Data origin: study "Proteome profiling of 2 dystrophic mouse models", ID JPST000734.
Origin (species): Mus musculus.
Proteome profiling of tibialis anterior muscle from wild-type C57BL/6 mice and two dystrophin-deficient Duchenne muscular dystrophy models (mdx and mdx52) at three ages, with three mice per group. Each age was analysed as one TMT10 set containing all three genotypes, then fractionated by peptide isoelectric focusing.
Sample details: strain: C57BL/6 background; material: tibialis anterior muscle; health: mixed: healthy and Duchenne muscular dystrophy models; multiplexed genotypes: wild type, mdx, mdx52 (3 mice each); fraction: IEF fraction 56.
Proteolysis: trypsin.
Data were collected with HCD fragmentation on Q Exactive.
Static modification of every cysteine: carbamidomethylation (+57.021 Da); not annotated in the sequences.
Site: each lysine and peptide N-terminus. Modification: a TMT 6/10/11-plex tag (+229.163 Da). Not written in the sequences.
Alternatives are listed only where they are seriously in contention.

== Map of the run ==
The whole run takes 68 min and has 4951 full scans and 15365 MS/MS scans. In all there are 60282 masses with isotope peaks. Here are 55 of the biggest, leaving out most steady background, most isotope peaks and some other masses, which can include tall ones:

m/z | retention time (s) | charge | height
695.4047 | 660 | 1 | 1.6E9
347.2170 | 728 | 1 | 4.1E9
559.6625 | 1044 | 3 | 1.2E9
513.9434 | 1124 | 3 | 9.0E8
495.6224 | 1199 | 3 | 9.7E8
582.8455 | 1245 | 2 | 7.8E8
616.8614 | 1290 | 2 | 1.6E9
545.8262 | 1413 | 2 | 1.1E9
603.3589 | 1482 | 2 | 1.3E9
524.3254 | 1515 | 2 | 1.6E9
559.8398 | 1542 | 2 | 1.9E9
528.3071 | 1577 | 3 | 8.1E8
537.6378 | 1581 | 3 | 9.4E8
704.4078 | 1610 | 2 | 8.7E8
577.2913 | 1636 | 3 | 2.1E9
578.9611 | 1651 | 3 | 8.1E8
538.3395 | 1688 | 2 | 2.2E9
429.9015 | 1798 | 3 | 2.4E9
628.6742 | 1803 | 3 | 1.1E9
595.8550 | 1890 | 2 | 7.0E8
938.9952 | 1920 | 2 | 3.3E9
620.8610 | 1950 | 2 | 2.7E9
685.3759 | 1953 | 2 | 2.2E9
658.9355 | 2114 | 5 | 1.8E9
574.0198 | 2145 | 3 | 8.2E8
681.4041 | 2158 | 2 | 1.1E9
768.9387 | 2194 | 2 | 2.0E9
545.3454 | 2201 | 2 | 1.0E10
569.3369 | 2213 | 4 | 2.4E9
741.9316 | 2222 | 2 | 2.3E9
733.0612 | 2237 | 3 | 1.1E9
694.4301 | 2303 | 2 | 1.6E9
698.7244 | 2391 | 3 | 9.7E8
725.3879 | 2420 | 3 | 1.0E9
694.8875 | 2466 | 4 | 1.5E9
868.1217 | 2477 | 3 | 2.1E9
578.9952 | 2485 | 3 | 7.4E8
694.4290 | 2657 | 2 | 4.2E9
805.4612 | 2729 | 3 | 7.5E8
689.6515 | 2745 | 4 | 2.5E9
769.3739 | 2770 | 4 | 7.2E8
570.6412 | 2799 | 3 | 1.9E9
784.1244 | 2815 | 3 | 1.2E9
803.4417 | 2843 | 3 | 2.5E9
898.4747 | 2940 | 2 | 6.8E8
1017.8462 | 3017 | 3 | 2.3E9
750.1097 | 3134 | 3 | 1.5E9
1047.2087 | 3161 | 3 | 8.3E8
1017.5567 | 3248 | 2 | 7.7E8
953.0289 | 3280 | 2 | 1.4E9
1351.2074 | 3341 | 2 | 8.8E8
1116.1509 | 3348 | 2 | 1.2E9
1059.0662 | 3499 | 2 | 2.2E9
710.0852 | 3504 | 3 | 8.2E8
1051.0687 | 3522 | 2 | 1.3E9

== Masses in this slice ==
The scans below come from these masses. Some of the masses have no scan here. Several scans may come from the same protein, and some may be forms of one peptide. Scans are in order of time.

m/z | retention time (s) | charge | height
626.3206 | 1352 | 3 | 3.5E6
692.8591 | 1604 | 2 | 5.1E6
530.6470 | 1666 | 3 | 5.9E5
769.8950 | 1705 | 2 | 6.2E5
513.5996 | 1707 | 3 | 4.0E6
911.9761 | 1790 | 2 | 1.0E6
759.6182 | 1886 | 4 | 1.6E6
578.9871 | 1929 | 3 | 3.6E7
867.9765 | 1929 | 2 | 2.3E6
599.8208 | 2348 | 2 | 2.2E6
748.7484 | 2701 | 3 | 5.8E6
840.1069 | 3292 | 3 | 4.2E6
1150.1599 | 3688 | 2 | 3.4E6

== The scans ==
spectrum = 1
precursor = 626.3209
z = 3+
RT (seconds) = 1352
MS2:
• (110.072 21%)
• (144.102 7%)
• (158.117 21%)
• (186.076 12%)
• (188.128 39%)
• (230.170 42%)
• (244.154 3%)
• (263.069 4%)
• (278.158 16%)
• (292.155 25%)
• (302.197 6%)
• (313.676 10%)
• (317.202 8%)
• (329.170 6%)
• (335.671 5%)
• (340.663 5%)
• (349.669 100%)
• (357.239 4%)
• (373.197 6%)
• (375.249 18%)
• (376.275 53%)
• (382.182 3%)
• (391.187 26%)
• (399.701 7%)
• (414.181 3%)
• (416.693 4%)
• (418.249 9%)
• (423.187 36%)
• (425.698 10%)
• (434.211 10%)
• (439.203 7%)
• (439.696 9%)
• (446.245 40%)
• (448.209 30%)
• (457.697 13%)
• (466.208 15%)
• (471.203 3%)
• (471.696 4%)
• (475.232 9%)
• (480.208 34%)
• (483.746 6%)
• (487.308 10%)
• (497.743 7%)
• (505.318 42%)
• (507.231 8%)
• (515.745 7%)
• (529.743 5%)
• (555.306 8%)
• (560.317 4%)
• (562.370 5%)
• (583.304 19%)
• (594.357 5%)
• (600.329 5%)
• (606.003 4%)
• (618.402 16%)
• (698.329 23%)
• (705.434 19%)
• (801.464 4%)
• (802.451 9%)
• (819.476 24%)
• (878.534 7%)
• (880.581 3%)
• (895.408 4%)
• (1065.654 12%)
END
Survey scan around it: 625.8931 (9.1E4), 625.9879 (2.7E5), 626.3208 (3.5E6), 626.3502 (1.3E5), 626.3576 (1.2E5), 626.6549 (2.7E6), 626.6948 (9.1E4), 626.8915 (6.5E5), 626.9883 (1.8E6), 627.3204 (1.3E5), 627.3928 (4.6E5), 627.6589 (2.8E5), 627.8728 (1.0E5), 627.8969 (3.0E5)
Explained peaks:
- 376.275: y1
- 505.318: y2
- 618.402: y3
- 705.434: y4
- 819.476: y5
- 317.202: b1
- 446.245: b2
- 583.304: b3
- 292.155: b3++
- 698.329: b4
- 349.669: b4++
- 423.187: b5++
- 480.208: b6++
- 529.743: b7++
- 487.308: y2-H2O
- 244.154: y2-H2O++
- 801.464: y5-H2O
- 802.451: y5-NH3
- 340.663: b4-H2O++
- 414.181: b5-H2O++
- 895.408: b6-CH4SO
- 471.203: b6-H2O++
- 471.696: b6-NH3++
- 418.249: a2
- 555.306: a3
- 263.069: internal-DM[+15.9949]
- 110.072: imm(H)
- 230.170: tag ion
Candidates, best first:
#1 SEHDM[+15.9949]NVNSLEK	99%
From: Microtubule-actin cross-linking factor 1, isoforms 1/2/3/4 (Macf1, Q9QXZ0)

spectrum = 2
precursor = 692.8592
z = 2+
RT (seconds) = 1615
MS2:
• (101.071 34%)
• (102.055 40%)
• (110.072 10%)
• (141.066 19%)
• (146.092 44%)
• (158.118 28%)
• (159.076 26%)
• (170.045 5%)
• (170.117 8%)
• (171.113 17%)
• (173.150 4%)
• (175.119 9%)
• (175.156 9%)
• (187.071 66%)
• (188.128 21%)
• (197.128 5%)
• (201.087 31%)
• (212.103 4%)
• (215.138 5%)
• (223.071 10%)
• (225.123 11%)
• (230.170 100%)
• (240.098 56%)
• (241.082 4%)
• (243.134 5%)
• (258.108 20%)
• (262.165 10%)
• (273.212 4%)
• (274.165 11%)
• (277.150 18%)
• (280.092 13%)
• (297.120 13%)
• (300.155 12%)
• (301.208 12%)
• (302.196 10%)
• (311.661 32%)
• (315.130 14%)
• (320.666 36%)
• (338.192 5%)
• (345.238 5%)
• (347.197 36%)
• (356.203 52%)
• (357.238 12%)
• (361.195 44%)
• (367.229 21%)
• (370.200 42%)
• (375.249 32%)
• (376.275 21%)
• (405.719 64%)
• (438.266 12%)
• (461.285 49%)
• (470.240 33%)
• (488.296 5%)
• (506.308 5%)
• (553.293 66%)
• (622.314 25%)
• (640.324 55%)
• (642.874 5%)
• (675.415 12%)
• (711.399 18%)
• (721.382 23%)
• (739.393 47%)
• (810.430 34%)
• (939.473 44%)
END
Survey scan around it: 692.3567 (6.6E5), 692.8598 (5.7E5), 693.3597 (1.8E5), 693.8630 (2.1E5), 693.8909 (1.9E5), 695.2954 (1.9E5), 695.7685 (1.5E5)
Explained peaks: no assignments
Candidates, best first: not identified

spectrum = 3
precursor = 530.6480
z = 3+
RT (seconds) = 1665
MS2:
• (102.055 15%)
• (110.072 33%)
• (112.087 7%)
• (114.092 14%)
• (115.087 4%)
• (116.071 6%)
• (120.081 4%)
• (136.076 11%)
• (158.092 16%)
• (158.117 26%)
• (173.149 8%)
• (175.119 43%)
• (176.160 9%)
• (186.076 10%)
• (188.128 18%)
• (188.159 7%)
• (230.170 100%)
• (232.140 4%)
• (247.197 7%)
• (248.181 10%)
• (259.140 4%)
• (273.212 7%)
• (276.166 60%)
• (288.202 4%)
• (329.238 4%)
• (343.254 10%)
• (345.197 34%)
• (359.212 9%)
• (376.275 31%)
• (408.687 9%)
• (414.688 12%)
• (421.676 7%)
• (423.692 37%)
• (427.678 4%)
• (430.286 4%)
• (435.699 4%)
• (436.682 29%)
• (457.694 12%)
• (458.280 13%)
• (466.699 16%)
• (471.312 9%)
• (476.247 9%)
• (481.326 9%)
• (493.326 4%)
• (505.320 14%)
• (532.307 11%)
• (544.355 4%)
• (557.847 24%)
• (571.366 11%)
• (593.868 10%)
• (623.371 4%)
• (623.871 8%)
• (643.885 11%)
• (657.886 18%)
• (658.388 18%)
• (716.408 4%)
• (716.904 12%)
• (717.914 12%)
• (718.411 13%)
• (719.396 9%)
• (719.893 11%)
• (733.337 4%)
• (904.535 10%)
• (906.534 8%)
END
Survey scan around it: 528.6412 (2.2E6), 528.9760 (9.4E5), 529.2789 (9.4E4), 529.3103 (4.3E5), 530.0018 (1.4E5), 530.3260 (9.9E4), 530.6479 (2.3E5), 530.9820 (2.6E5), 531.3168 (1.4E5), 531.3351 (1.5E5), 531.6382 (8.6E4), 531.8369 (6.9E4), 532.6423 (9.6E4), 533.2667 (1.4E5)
Explained peaks:
- 175.119: y1
- 276.166: y2
- 476.247: y4
- 623.371: y9++
- 345.197: b1
- 458.280: b2
- 571.366: b3
- 493.326: b5++
- 557.847: b6++
- 657.886: b8++
- 158.092: y1-NH3
- 259.140: y2-NH3
- 430.286: a2
- 102.055: imm(E)
- 112.087: imm(R-NH3)
- 230.170: tag ion
- 658.388: b8++ isotope
Candidates, best first:
#1 DIIKGEAETR	99%
From: Insulin receptor (Insr, P15208)

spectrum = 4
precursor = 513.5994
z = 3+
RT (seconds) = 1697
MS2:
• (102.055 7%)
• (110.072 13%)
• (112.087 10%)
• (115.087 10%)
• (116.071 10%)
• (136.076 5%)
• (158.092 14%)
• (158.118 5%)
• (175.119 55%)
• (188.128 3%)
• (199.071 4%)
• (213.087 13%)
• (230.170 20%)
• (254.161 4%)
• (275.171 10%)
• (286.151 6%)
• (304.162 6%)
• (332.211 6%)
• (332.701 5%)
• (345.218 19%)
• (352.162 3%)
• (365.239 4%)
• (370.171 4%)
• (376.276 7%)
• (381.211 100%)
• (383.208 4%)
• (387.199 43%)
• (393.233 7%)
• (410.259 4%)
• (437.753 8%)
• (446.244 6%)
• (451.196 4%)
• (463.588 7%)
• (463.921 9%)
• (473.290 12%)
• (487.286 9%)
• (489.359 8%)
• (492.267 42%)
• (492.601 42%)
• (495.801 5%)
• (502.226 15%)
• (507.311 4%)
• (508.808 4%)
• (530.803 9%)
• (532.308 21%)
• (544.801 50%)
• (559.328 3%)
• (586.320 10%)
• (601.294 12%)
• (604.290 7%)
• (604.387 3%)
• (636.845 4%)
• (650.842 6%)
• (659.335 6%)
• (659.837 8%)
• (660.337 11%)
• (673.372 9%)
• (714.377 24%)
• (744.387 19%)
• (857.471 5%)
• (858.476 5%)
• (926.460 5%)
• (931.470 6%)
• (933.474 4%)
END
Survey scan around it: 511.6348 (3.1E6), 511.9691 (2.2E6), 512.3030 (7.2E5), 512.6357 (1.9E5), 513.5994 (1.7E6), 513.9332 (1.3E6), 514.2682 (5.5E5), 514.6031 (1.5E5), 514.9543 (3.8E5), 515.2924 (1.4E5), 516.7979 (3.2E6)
Explained peaks:
- 175.119: y1
- 304.162: y2
- 451.196: y3
- 393.233: b1
- 275.171: b2++
- 381.211: b4++
- 437.753: b5++
- 487.286: b6++
- 544.801: b7++
- 158.092: y1-NH3
- 286.151: y2-H2O
- 387.199: y3-CH4SO
- 502.226: y4-CH4SO
- 601.294: y5-CH4SO
- 714.377: y6-CH4SO
- 926.460: y8-CH4SO
- 532.308: b2-NH3
- 744.387: b4-NH3
- 857.471: b5-NH3
- 365.239: a1
- 492.267: precursor-CH4SO+++
- 213.087: internal-PD
- 254.161: internal-RP
- 102.055: imm(E)
- 112.087: imm(R-NH3)
- 136.076: imm(Y)
- 230.170: tag ion
- 492.601: precursor-CH4SO+++ isotope
- 858.476: b5-NH3 isotope
Candidates, best first:
#1 YRPDLVDM[+15.9949]ER	99%
From: Microtubule-actin cross-linking factor 1, isoforms 1/2/3/4 (Macf1, Q9QXZ0)

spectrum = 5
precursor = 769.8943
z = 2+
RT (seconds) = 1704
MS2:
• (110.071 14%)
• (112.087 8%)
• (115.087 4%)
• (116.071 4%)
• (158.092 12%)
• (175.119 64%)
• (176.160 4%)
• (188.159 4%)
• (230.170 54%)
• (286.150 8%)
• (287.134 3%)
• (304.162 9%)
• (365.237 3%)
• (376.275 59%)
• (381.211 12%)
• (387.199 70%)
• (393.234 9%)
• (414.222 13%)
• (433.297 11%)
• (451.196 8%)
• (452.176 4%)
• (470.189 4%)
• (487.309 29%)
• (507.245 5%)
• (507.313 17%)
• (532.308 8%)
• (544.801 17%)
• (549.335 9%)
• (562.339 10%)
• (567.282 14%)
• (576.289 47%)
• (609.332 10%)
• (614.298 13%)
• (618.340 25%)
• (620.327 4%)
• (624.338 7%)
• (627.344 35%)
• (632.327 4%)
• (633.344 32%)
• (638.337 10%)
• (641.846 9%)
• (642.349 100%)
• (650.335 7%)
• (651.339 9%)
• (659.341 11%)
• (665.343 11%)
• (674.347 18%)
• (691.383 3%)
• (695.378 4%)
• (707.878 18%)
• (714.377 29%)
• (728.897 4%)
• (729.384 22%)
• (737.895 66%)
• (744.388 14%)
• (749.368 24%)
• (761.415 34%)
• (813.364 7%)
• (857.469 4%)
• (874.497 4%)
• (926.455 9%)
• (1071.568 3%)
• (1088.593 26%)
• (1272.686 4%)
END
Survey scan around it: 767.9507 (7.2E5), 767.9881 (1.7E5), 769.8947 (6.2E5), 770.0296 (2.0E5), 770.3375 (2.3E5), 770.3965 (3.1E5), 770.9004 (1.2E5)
The same neutral mass as scan 4, at another charge and at about the same time. Recurring here: scan 4's b1, b7++, y1, y2 and y3.
Explained peaks:
- 175.119: y1
- 304.162: y2
- 451.196: y3
- 393.234: b1
- 549.335: b2
- 761.415: b4
- 874.497: b5
- 1088.593: b7
- 544.801: b7++
- 158.092: y1-NH3
- 286.150: y2-H2O
- 287.134: y2-NH3
- 387.199: y3-CH4SO
- 714.377: y6-CH4SO
- 926.455: y8-CH4SO
- 532.308: b2-NH3
- 744.388: b4-NH3
- 857.469: b5-NH3
- 1071.568: b7-NH3
- 365.237: a1
- 737.895: precursor-CH4SO++
- 112.087: imm(R-NH3)
- 230.170: tag ion
Candidates, best first:
#1 YRPDLVDM[+15.9949]ER	99%
From: Microtubule-actin cross-linking factor 1, isoforms 1/2/3/4 (Macf1, Q9QXZ0)

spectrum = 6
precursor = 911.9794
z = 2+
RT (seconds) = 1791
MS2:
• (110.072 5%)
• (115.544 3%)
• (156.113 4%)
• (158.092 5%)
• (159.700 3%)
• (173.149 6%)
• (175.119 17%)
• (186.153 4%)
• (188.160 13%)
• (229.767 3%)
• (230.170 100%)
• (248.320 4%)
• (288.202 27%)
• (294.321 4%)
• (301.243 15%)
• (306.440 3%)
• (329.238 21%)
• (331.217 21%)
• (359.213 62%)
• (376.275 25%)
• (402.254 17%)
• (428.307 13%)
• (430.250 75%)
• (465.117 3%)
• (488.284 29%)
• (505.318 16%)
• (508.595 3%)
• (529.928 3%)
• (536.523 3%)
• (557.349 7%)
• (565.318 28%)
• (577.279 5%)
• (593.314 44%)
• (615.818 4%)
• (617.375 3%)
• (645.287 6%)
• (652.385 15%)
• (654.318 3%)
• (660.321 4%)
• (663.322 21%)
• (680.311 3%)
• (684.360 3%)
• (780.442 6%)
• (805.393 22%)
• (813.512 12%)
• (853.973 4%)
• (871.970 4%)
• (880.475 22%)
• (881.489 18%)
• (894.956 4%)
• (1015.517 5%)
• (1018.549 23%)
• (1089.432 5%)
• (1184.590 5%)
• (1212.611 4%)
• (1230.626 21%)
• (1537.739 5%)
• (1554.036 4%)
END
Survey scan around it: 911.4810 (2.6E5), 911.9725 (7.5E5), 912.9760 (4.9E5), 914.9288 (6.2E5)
Explained peaks:
- 376.275: y1
- 505.318: y2
- 652.385: y3
- 780.442: y4
- 881.489: y5
- 1018.549: y6
- 1230.626: y8
- 615.818: y8++
- 359.213: b1
- 430.250: b2
- 593.314: b3
- 805.393: b5
- 1212.611: y8-H2O
- 577.279: b8-H2O++
- 331.217: a1
- 402.254: a2
- 565.318: a3
- 110.072: imm(H)
- 230.170: tag ion
Candidates, best first:
#1 EAYPDHTQFEK	90%
From: Thymocyte nuclear protein 1 (Thyn1, Q91YJ3)

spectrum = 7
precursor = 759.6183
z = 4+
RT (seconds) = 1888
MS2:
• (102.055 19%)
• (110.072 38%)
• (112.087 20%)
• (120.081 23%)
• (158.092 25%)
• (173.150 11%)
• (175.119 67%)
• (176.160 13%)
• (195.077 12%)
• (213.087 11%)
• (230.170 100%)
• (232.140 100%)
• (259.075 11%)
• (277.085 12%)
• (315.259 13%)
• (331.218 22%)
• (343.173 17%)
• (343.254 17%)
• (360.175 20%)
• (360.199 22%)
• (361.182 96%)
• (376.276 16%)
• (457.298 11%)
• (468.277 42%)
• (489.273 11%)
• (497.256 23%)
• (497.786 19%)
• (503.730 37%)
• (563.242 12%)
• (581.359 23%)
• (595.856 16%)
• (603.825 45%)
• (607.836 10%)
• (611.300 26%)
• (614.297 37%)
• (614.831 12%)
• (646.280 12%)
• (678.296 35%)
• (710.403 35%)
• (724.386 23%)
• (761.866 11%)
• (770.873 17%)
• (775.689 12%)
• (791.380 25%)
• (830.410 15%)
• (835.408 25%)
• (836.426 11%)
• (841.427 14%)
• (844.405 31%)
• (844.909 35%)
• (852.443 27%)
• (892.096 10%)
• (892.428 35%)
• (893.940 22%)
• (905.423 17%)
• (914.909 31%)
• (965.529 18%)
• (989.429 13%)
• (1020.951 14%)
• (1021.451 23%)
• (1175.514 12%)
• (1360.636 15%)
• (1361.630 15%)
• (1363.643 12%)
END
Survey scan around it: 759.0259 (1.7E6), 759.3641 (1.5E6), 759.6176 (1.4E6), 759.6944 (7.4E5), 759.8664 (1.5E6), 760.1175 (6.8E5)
Explained peaks:
- 175.119: y1
- 232.140: y2
- 361.182: y3
- 563.242: y5
- 360.175: y6++
- 503.730: y9++
- 791.380: y14++
- 914.909: y16++
- 1020.951: y18++
- 775.689: y20+++
- 331.218: b1
- 468.277: b2
- 581.359: b3
- 710.403: b4
- 497.786: b6++
- 603.825: b8++
- 770.873: b11++
- 844.405: b12++
- 893.940: b13++
- 892.096: b21+++
- 158.092: y1-NH3
- 343.173: y3-H2O
- 989.429: y9-NH3
- 489.273: b6-NH3++
- 761.866: b11-H2O++
- 835.408: b12-H2O++
- 213.087: internal-PD
- 102.055: imm(E)
- 110.072: imm(H)
- 112.087: imm(R-NH3)
- 120.081: imm(F)
- 230.170: tag ion
- 844.909: b12++ isotope
- 892.428: b21+++ isotope
- 1021.451: y18++ isotope
Candidates, best first:
#1 THIEQRPDCSSFVIESAERSDEGR via the M+1 peak	99%
From: Myosin-binding protein C, fast-type (Mybpc2, Q5XKE0)

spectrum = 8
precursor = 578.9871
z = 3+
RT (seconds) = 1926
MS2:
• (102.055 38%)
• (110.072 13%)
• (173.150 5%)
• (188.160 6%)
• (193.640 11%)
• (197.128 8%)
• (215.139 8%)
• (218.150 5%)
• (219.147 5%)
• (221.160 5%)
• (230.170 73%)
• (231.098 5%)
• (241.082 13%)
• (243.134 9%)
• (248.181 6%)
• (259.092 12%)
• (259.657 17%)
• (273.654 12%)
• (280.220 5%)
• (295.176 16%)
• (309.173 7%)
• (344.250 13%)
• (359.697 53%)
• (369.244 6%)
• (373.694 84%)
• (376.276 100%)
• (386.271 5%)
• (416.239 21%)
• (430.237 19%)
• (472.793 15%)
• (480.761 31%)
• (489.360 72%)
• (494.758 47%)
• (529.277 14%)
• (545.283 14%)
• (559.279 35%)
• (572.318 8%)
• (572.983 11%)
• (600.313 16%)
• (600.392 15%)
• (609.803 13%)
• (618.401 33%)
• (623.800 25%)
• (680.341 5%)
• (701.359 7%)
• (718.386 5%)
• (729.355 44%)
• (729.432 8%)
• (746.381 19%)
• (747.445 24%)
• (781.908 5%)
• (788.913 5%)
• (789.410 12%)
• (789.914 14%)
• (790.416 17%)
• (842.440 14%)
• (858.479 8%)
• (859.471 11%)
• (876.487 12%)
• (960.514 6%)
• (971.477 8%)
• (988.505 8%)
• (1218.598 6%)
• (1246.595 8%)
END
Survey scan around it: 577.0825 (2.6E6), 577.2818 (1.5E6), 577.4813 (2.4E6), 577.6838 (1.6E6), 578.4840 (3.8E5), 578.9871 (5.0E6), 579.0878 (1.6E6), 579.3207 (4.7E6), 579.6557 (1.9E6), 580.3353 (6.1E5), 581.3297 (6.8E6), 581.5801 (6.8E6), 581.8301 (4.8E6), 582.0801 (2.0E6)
Explained peaks:
- 376.276: y1
- 489.360: y2
- 618.401: y3
- 747.445: y4
- 876.487: y5
- 746.381: b4
- 859.471: b5
- 988.505: b6
- 1246.595: b8
- 600.392: y3-H2O
- 729.432: y4-H2O
- 858.479: y5-H2O
- 430.237: y5-NH3++
- 718.386: a4
- 960.514: a6
- 1218.598: a8
- 572.983: precursor-H2O+++
- 102.055: imm(E)
- 230.170: tag ion
Candidates, best first:
#1 ACVWLEEELK	99%
From: ATP-binding cassette sub-family F member 2 (Abcf2, Q99LE6)

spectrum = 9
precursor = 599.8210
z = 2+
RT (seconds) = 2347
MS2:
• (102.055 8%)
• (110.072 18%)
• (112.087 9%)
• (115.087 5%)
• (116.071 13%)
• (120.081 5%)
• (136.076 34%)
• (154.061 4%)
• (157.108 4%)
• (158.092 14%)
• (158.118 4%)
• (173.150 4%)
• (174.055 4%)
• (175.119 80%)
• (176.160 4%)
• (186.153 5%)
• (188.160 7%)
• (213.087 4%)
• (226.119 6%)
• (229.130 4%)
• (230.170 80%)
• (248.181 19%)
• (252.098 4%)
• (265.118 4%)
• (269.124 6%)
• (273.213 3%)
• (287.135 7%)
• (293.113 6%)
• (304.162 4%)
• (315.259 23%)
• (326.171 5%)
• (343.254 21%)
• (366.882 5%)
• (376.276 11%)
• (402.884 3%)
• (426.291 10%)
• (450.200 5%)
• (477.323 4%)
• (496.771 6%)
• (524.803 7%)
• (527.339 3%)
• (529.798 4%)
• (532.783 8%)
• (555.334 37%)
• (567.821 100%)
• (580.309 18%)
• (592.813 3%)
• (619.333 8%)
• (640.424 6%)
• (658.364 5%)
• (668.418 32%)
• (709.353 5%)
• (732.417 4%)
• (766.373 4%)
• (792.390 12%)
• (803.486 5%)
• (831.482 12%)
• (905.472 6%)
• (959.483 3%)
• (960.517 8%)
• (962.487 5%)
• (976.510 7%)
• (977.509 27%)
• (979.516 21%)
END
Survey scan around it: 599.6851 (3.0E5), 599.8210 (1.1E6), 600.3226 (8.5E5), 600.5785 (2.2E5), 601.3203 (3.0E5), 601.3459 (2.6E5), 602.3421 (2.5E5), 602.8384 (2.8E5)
Explained peaks:
- 175.119: y1
- 304.162: y2
- 580.309: y4
- 709.353: y5
- 343.254: b1
- 619.333: b3
- 732.417: b4
- 157.108: y1-H2O
- 158.092: y1-NH3
- 287.135: y2-NH3
- 450.200: y3-NH3
- 792.390: y6-CH4SO
- 426.291: b2-CH4SO
- 555.334: b3-CH4SO
- 668.418: b4-CH4SO
- 831.482: b5-CH4SO
- 315.259: a1
- 567.821: precursor-CH4SO++
- 102.055: imm(E)
- 112.087: imm(R-NH3)
- 136.076: imm(Y)
- 230.170: tag ion
Candidates, best first:
#1 LM[+15.9949]ELYER	99%
From: ATP-binding cassette sub-family F member 2 (Abcf2, Q99LE6)

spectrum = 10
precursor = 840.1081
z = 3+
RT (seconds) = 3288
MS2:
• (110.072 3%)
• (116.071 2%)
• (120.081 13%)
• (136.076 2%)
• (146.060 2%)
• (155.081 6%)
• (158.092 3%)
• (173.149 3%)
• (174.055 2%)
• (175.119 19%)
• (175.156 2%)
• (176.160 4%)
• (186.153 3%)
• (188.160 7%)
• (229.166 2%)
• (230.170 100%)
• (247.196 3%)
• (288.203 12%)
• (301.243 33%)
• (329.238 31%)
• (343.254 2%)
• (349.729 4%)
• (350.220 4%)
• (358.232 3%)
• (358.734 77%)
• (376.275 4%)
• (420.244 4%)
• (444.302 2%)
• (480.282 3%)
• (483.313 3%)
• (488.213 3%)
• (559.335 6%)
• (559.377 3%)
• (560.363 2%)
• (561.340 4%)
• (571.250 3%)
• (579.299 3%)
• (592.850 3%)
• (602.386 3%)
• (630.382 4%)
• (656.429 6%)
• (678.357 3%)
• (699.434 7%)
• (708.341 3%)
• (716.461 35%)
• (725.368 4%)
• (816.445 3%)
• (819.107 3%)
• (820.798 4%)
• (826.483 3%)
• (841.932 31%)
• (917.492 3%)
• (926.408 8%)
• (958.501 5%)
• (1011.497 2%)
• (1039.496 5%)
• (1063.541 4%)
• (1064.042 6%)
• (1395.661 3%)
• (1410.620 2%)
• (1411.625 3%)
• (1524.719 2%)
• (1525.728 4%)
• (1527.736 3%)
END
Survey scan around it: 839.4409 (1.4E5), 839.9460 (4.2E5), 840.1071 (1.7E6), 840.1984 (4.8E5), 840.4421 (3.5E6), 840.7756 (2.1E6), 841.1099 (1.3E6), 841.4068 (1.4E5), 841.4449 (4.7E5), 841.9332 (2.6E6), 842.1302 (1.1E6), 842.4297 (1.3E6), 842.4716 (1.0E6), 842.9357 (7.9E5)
Explained peaks:
- 175.119: y1
- 716.461: y4
- 358.734: y4++
- 329.238: b1
- 483.313: b3
- 630.382: b4
- 816.445: b6
- 917.492: b7
- 158.092: y1-NH3
- 602.386: y3-NH3
- 699.434: y4-NH3
- 349.729: y4-H2O++
- 350.220: y4-NH3++
- 301.243: a1
- 155.081: internal-PG
- 488.213: internal-PGFGE
- 120.081: imm(F)
- 230.170: tag ion
Candidates, best first:
#1 VPGFGETFSM[+15.9949]EFLDPSKR	90%
From: Lysosomal phospholipase A and acyltransferase (Pla2g15, Q8VEB4)

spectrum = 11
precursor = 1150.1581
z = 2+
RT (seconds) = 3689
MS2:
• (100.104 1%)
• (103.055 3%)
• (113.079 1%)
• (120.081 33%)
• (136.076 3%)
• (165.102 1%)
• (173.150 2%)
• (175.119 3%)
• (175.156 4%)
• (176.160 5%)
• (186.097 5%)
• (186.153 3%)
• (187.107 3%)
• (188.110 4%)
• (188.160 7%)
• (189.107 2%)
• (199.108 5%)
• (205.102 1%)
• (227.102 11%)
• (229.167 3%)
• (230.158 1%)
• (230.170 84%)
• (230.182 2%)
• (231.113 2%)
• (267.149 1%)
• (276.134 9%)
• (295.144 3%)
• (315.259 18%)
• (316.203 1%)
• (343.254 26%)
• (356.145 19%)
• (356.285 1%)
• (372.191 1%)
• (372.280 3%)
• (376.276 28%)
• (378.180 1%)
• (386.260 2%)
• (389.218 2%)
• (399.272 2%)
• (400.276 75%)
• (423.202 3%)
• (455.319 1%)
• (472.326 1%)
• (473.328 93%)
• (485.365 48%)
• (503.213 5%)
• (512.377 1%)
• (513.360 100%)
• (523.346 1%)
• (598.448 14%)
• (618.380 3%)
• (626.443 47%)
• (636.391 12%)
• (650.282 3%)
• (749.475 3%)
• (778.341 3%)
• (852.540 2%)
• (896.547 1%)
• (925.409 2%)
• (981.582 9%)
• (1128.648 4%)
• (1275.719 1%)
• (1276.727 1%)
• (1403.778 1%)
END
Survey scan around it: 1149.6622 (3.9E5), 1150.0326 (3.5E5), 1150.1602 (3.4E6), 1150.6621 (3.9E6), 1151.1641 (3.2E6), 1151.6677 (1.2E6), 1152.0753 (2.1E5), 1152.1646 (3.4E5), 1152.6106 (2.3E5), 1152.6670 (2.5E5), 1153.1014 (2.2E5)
Explained peaks:
- 376.276: y1
- 473.328: y2
- 636.391: y3
- 749.475: y4
- 896.547: y5
- 343.254: b1
- 400.276: b2
- 513.360: b3
- 626.443: b4
- 852.540: b6
- 981.582: b7
- 1128.648: b8
- 1275.719: b9
- 1403.778: b10
- 455.319: y2-H2O
- 618.380: y3-H2O
- 315.259: a1
- 372.280: a2
- 485.365: a3
- 598.448: a4
- 199.108: internal-PE-CO
- 227.102: internal-PE
- 267.149: internal-FF-CO
- 276.134: internal-FQ
- 295.144: internal-FF
- 356.145: internal-PEE
- 389.218: internal-QFL
- 423.202: internal-FFQ
- 503.213: internal-PEEF
- 650.282: internal-PEEFF
- 778.341: internal-PEEFFQ
- 120.081: imm(F)
- 136.076: imm(Y)
- 230.170: tag ion
- 1276.727: b9 isotope
Candidates, best first:
#1 LGLIPEEFFQFLYPK	99%
From: ATP synthase peripheral stalk subunit b, mitochondrial (Atp5pb, Q9CQQ7)

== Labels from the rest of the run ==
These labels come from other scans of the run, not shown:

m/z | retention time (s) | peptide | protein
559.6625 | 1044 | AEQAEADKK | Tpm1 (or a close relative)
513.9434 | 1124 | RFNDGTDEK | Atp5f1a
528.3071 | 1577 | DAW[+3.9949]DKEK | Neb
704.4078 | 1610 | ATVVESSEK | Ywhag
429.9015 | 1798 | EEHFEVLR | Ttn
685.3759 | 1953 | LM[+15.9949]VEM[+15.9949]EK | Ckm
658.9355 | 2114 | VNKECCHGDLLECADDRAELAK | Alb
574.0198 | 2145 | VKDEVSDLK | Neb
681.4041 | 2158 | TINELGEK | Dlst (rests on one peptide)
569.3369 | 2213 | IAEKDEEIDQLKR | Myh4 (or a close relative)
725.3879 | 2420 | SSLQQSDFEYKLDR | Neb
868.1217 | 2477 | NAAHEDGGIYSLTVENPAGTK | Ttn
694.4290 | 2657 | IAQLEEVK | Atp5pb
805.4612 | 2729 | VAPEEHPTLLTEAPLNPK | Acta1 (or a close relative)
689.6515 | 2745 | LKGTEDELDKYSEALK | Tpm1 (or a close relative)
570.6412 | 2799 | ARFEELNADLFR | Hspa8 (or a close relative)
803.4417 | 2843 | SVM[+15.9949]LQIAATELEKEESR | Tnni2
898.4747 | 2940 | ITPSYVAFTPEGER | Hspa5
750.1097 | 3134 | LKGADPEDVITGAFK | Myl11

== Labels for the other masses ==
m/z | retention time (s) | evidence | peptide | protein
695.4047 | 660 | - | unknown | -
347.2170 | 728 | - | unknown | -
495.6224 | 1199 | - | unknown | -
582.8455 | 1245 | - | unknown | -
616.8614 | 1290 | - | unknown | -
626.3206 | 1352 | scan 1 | SEHDM[+15.9949]NVNSLEK | Macf1
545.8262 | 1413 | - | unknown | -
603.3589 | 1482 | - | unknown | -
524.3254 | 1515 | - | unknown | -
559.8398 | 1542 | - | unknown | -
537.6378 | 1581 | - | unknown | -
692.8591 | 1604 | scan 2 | unknown | -
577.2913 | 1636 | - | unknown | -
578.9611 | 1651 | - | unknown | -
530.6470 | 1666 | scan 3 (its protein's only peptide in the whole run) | DIIKGEAETR | Insr (rests on one peptide)
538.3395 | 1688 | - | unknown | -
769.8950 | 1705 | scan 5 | YRPDLVDM[+15.9949]ER | Macf1
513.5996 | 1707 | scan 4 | YRPDLVDM[+15.9949]ER | Macf1
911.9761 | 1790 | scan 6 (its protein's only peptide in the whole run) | EAYPDHTQFEK | Thyn1 (rests on one peptide)
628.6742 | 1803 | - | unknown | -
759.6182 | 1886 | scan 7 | THIEQRPDCSSFVIESAERSDEGR via the M+1 peak | Mybpc2
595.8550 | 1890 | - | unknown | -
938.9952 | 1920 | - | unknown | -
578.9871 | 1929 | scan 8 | ACVWLEEELK | Abcf2
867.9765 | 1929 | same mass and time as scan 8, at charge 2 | ACVWLEEELK | Abcf2
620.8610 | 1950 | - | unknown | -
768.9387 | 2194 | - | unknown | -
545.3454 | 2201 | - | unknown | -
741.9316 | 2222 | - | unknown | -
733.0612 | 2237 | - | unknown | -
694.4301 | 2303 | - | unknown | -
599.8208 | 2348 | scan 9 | LM[+15.9949]ELYER | Abcf2
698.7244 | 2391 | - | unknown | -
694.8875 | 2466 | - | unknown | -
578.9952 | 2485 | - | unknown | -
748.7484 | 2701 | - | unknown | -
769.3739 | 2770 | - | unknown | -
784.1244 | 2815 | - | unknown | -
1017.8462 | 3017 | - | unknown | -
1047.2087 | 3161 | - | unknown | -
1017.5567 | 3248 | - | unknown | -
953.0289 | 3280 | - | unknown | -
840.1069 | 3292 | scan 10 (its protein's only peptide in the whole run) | VPGFGETFSM[+15.9949]EFLDPSKR | Pla2g15 (rests on one peptide)
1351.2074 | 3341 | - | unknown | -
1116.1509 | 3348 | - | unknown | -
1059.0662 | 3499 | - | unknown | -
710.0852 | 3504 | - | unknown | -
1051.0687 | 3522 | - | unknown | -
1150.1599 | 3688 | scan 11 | LGLIPEEFFQFLYPK | Atp5pb

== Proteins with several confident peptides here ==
- Scans 1, 4 and 5: 2 peptides of Microtubule-actin cross-linking factor 1, isoforms 1/2/3/4 (Macf1, Q9QXZ0). These scans cover residues 236-245 and 2210-2221 of its 7354 residues.
- Scans 8 and 9: 2 peptides of ATP-binding cassette sub-family F member 2 (Abcf2, Q99LE6). These scans cover residues 194-200 and 268-277 of its 628 residues.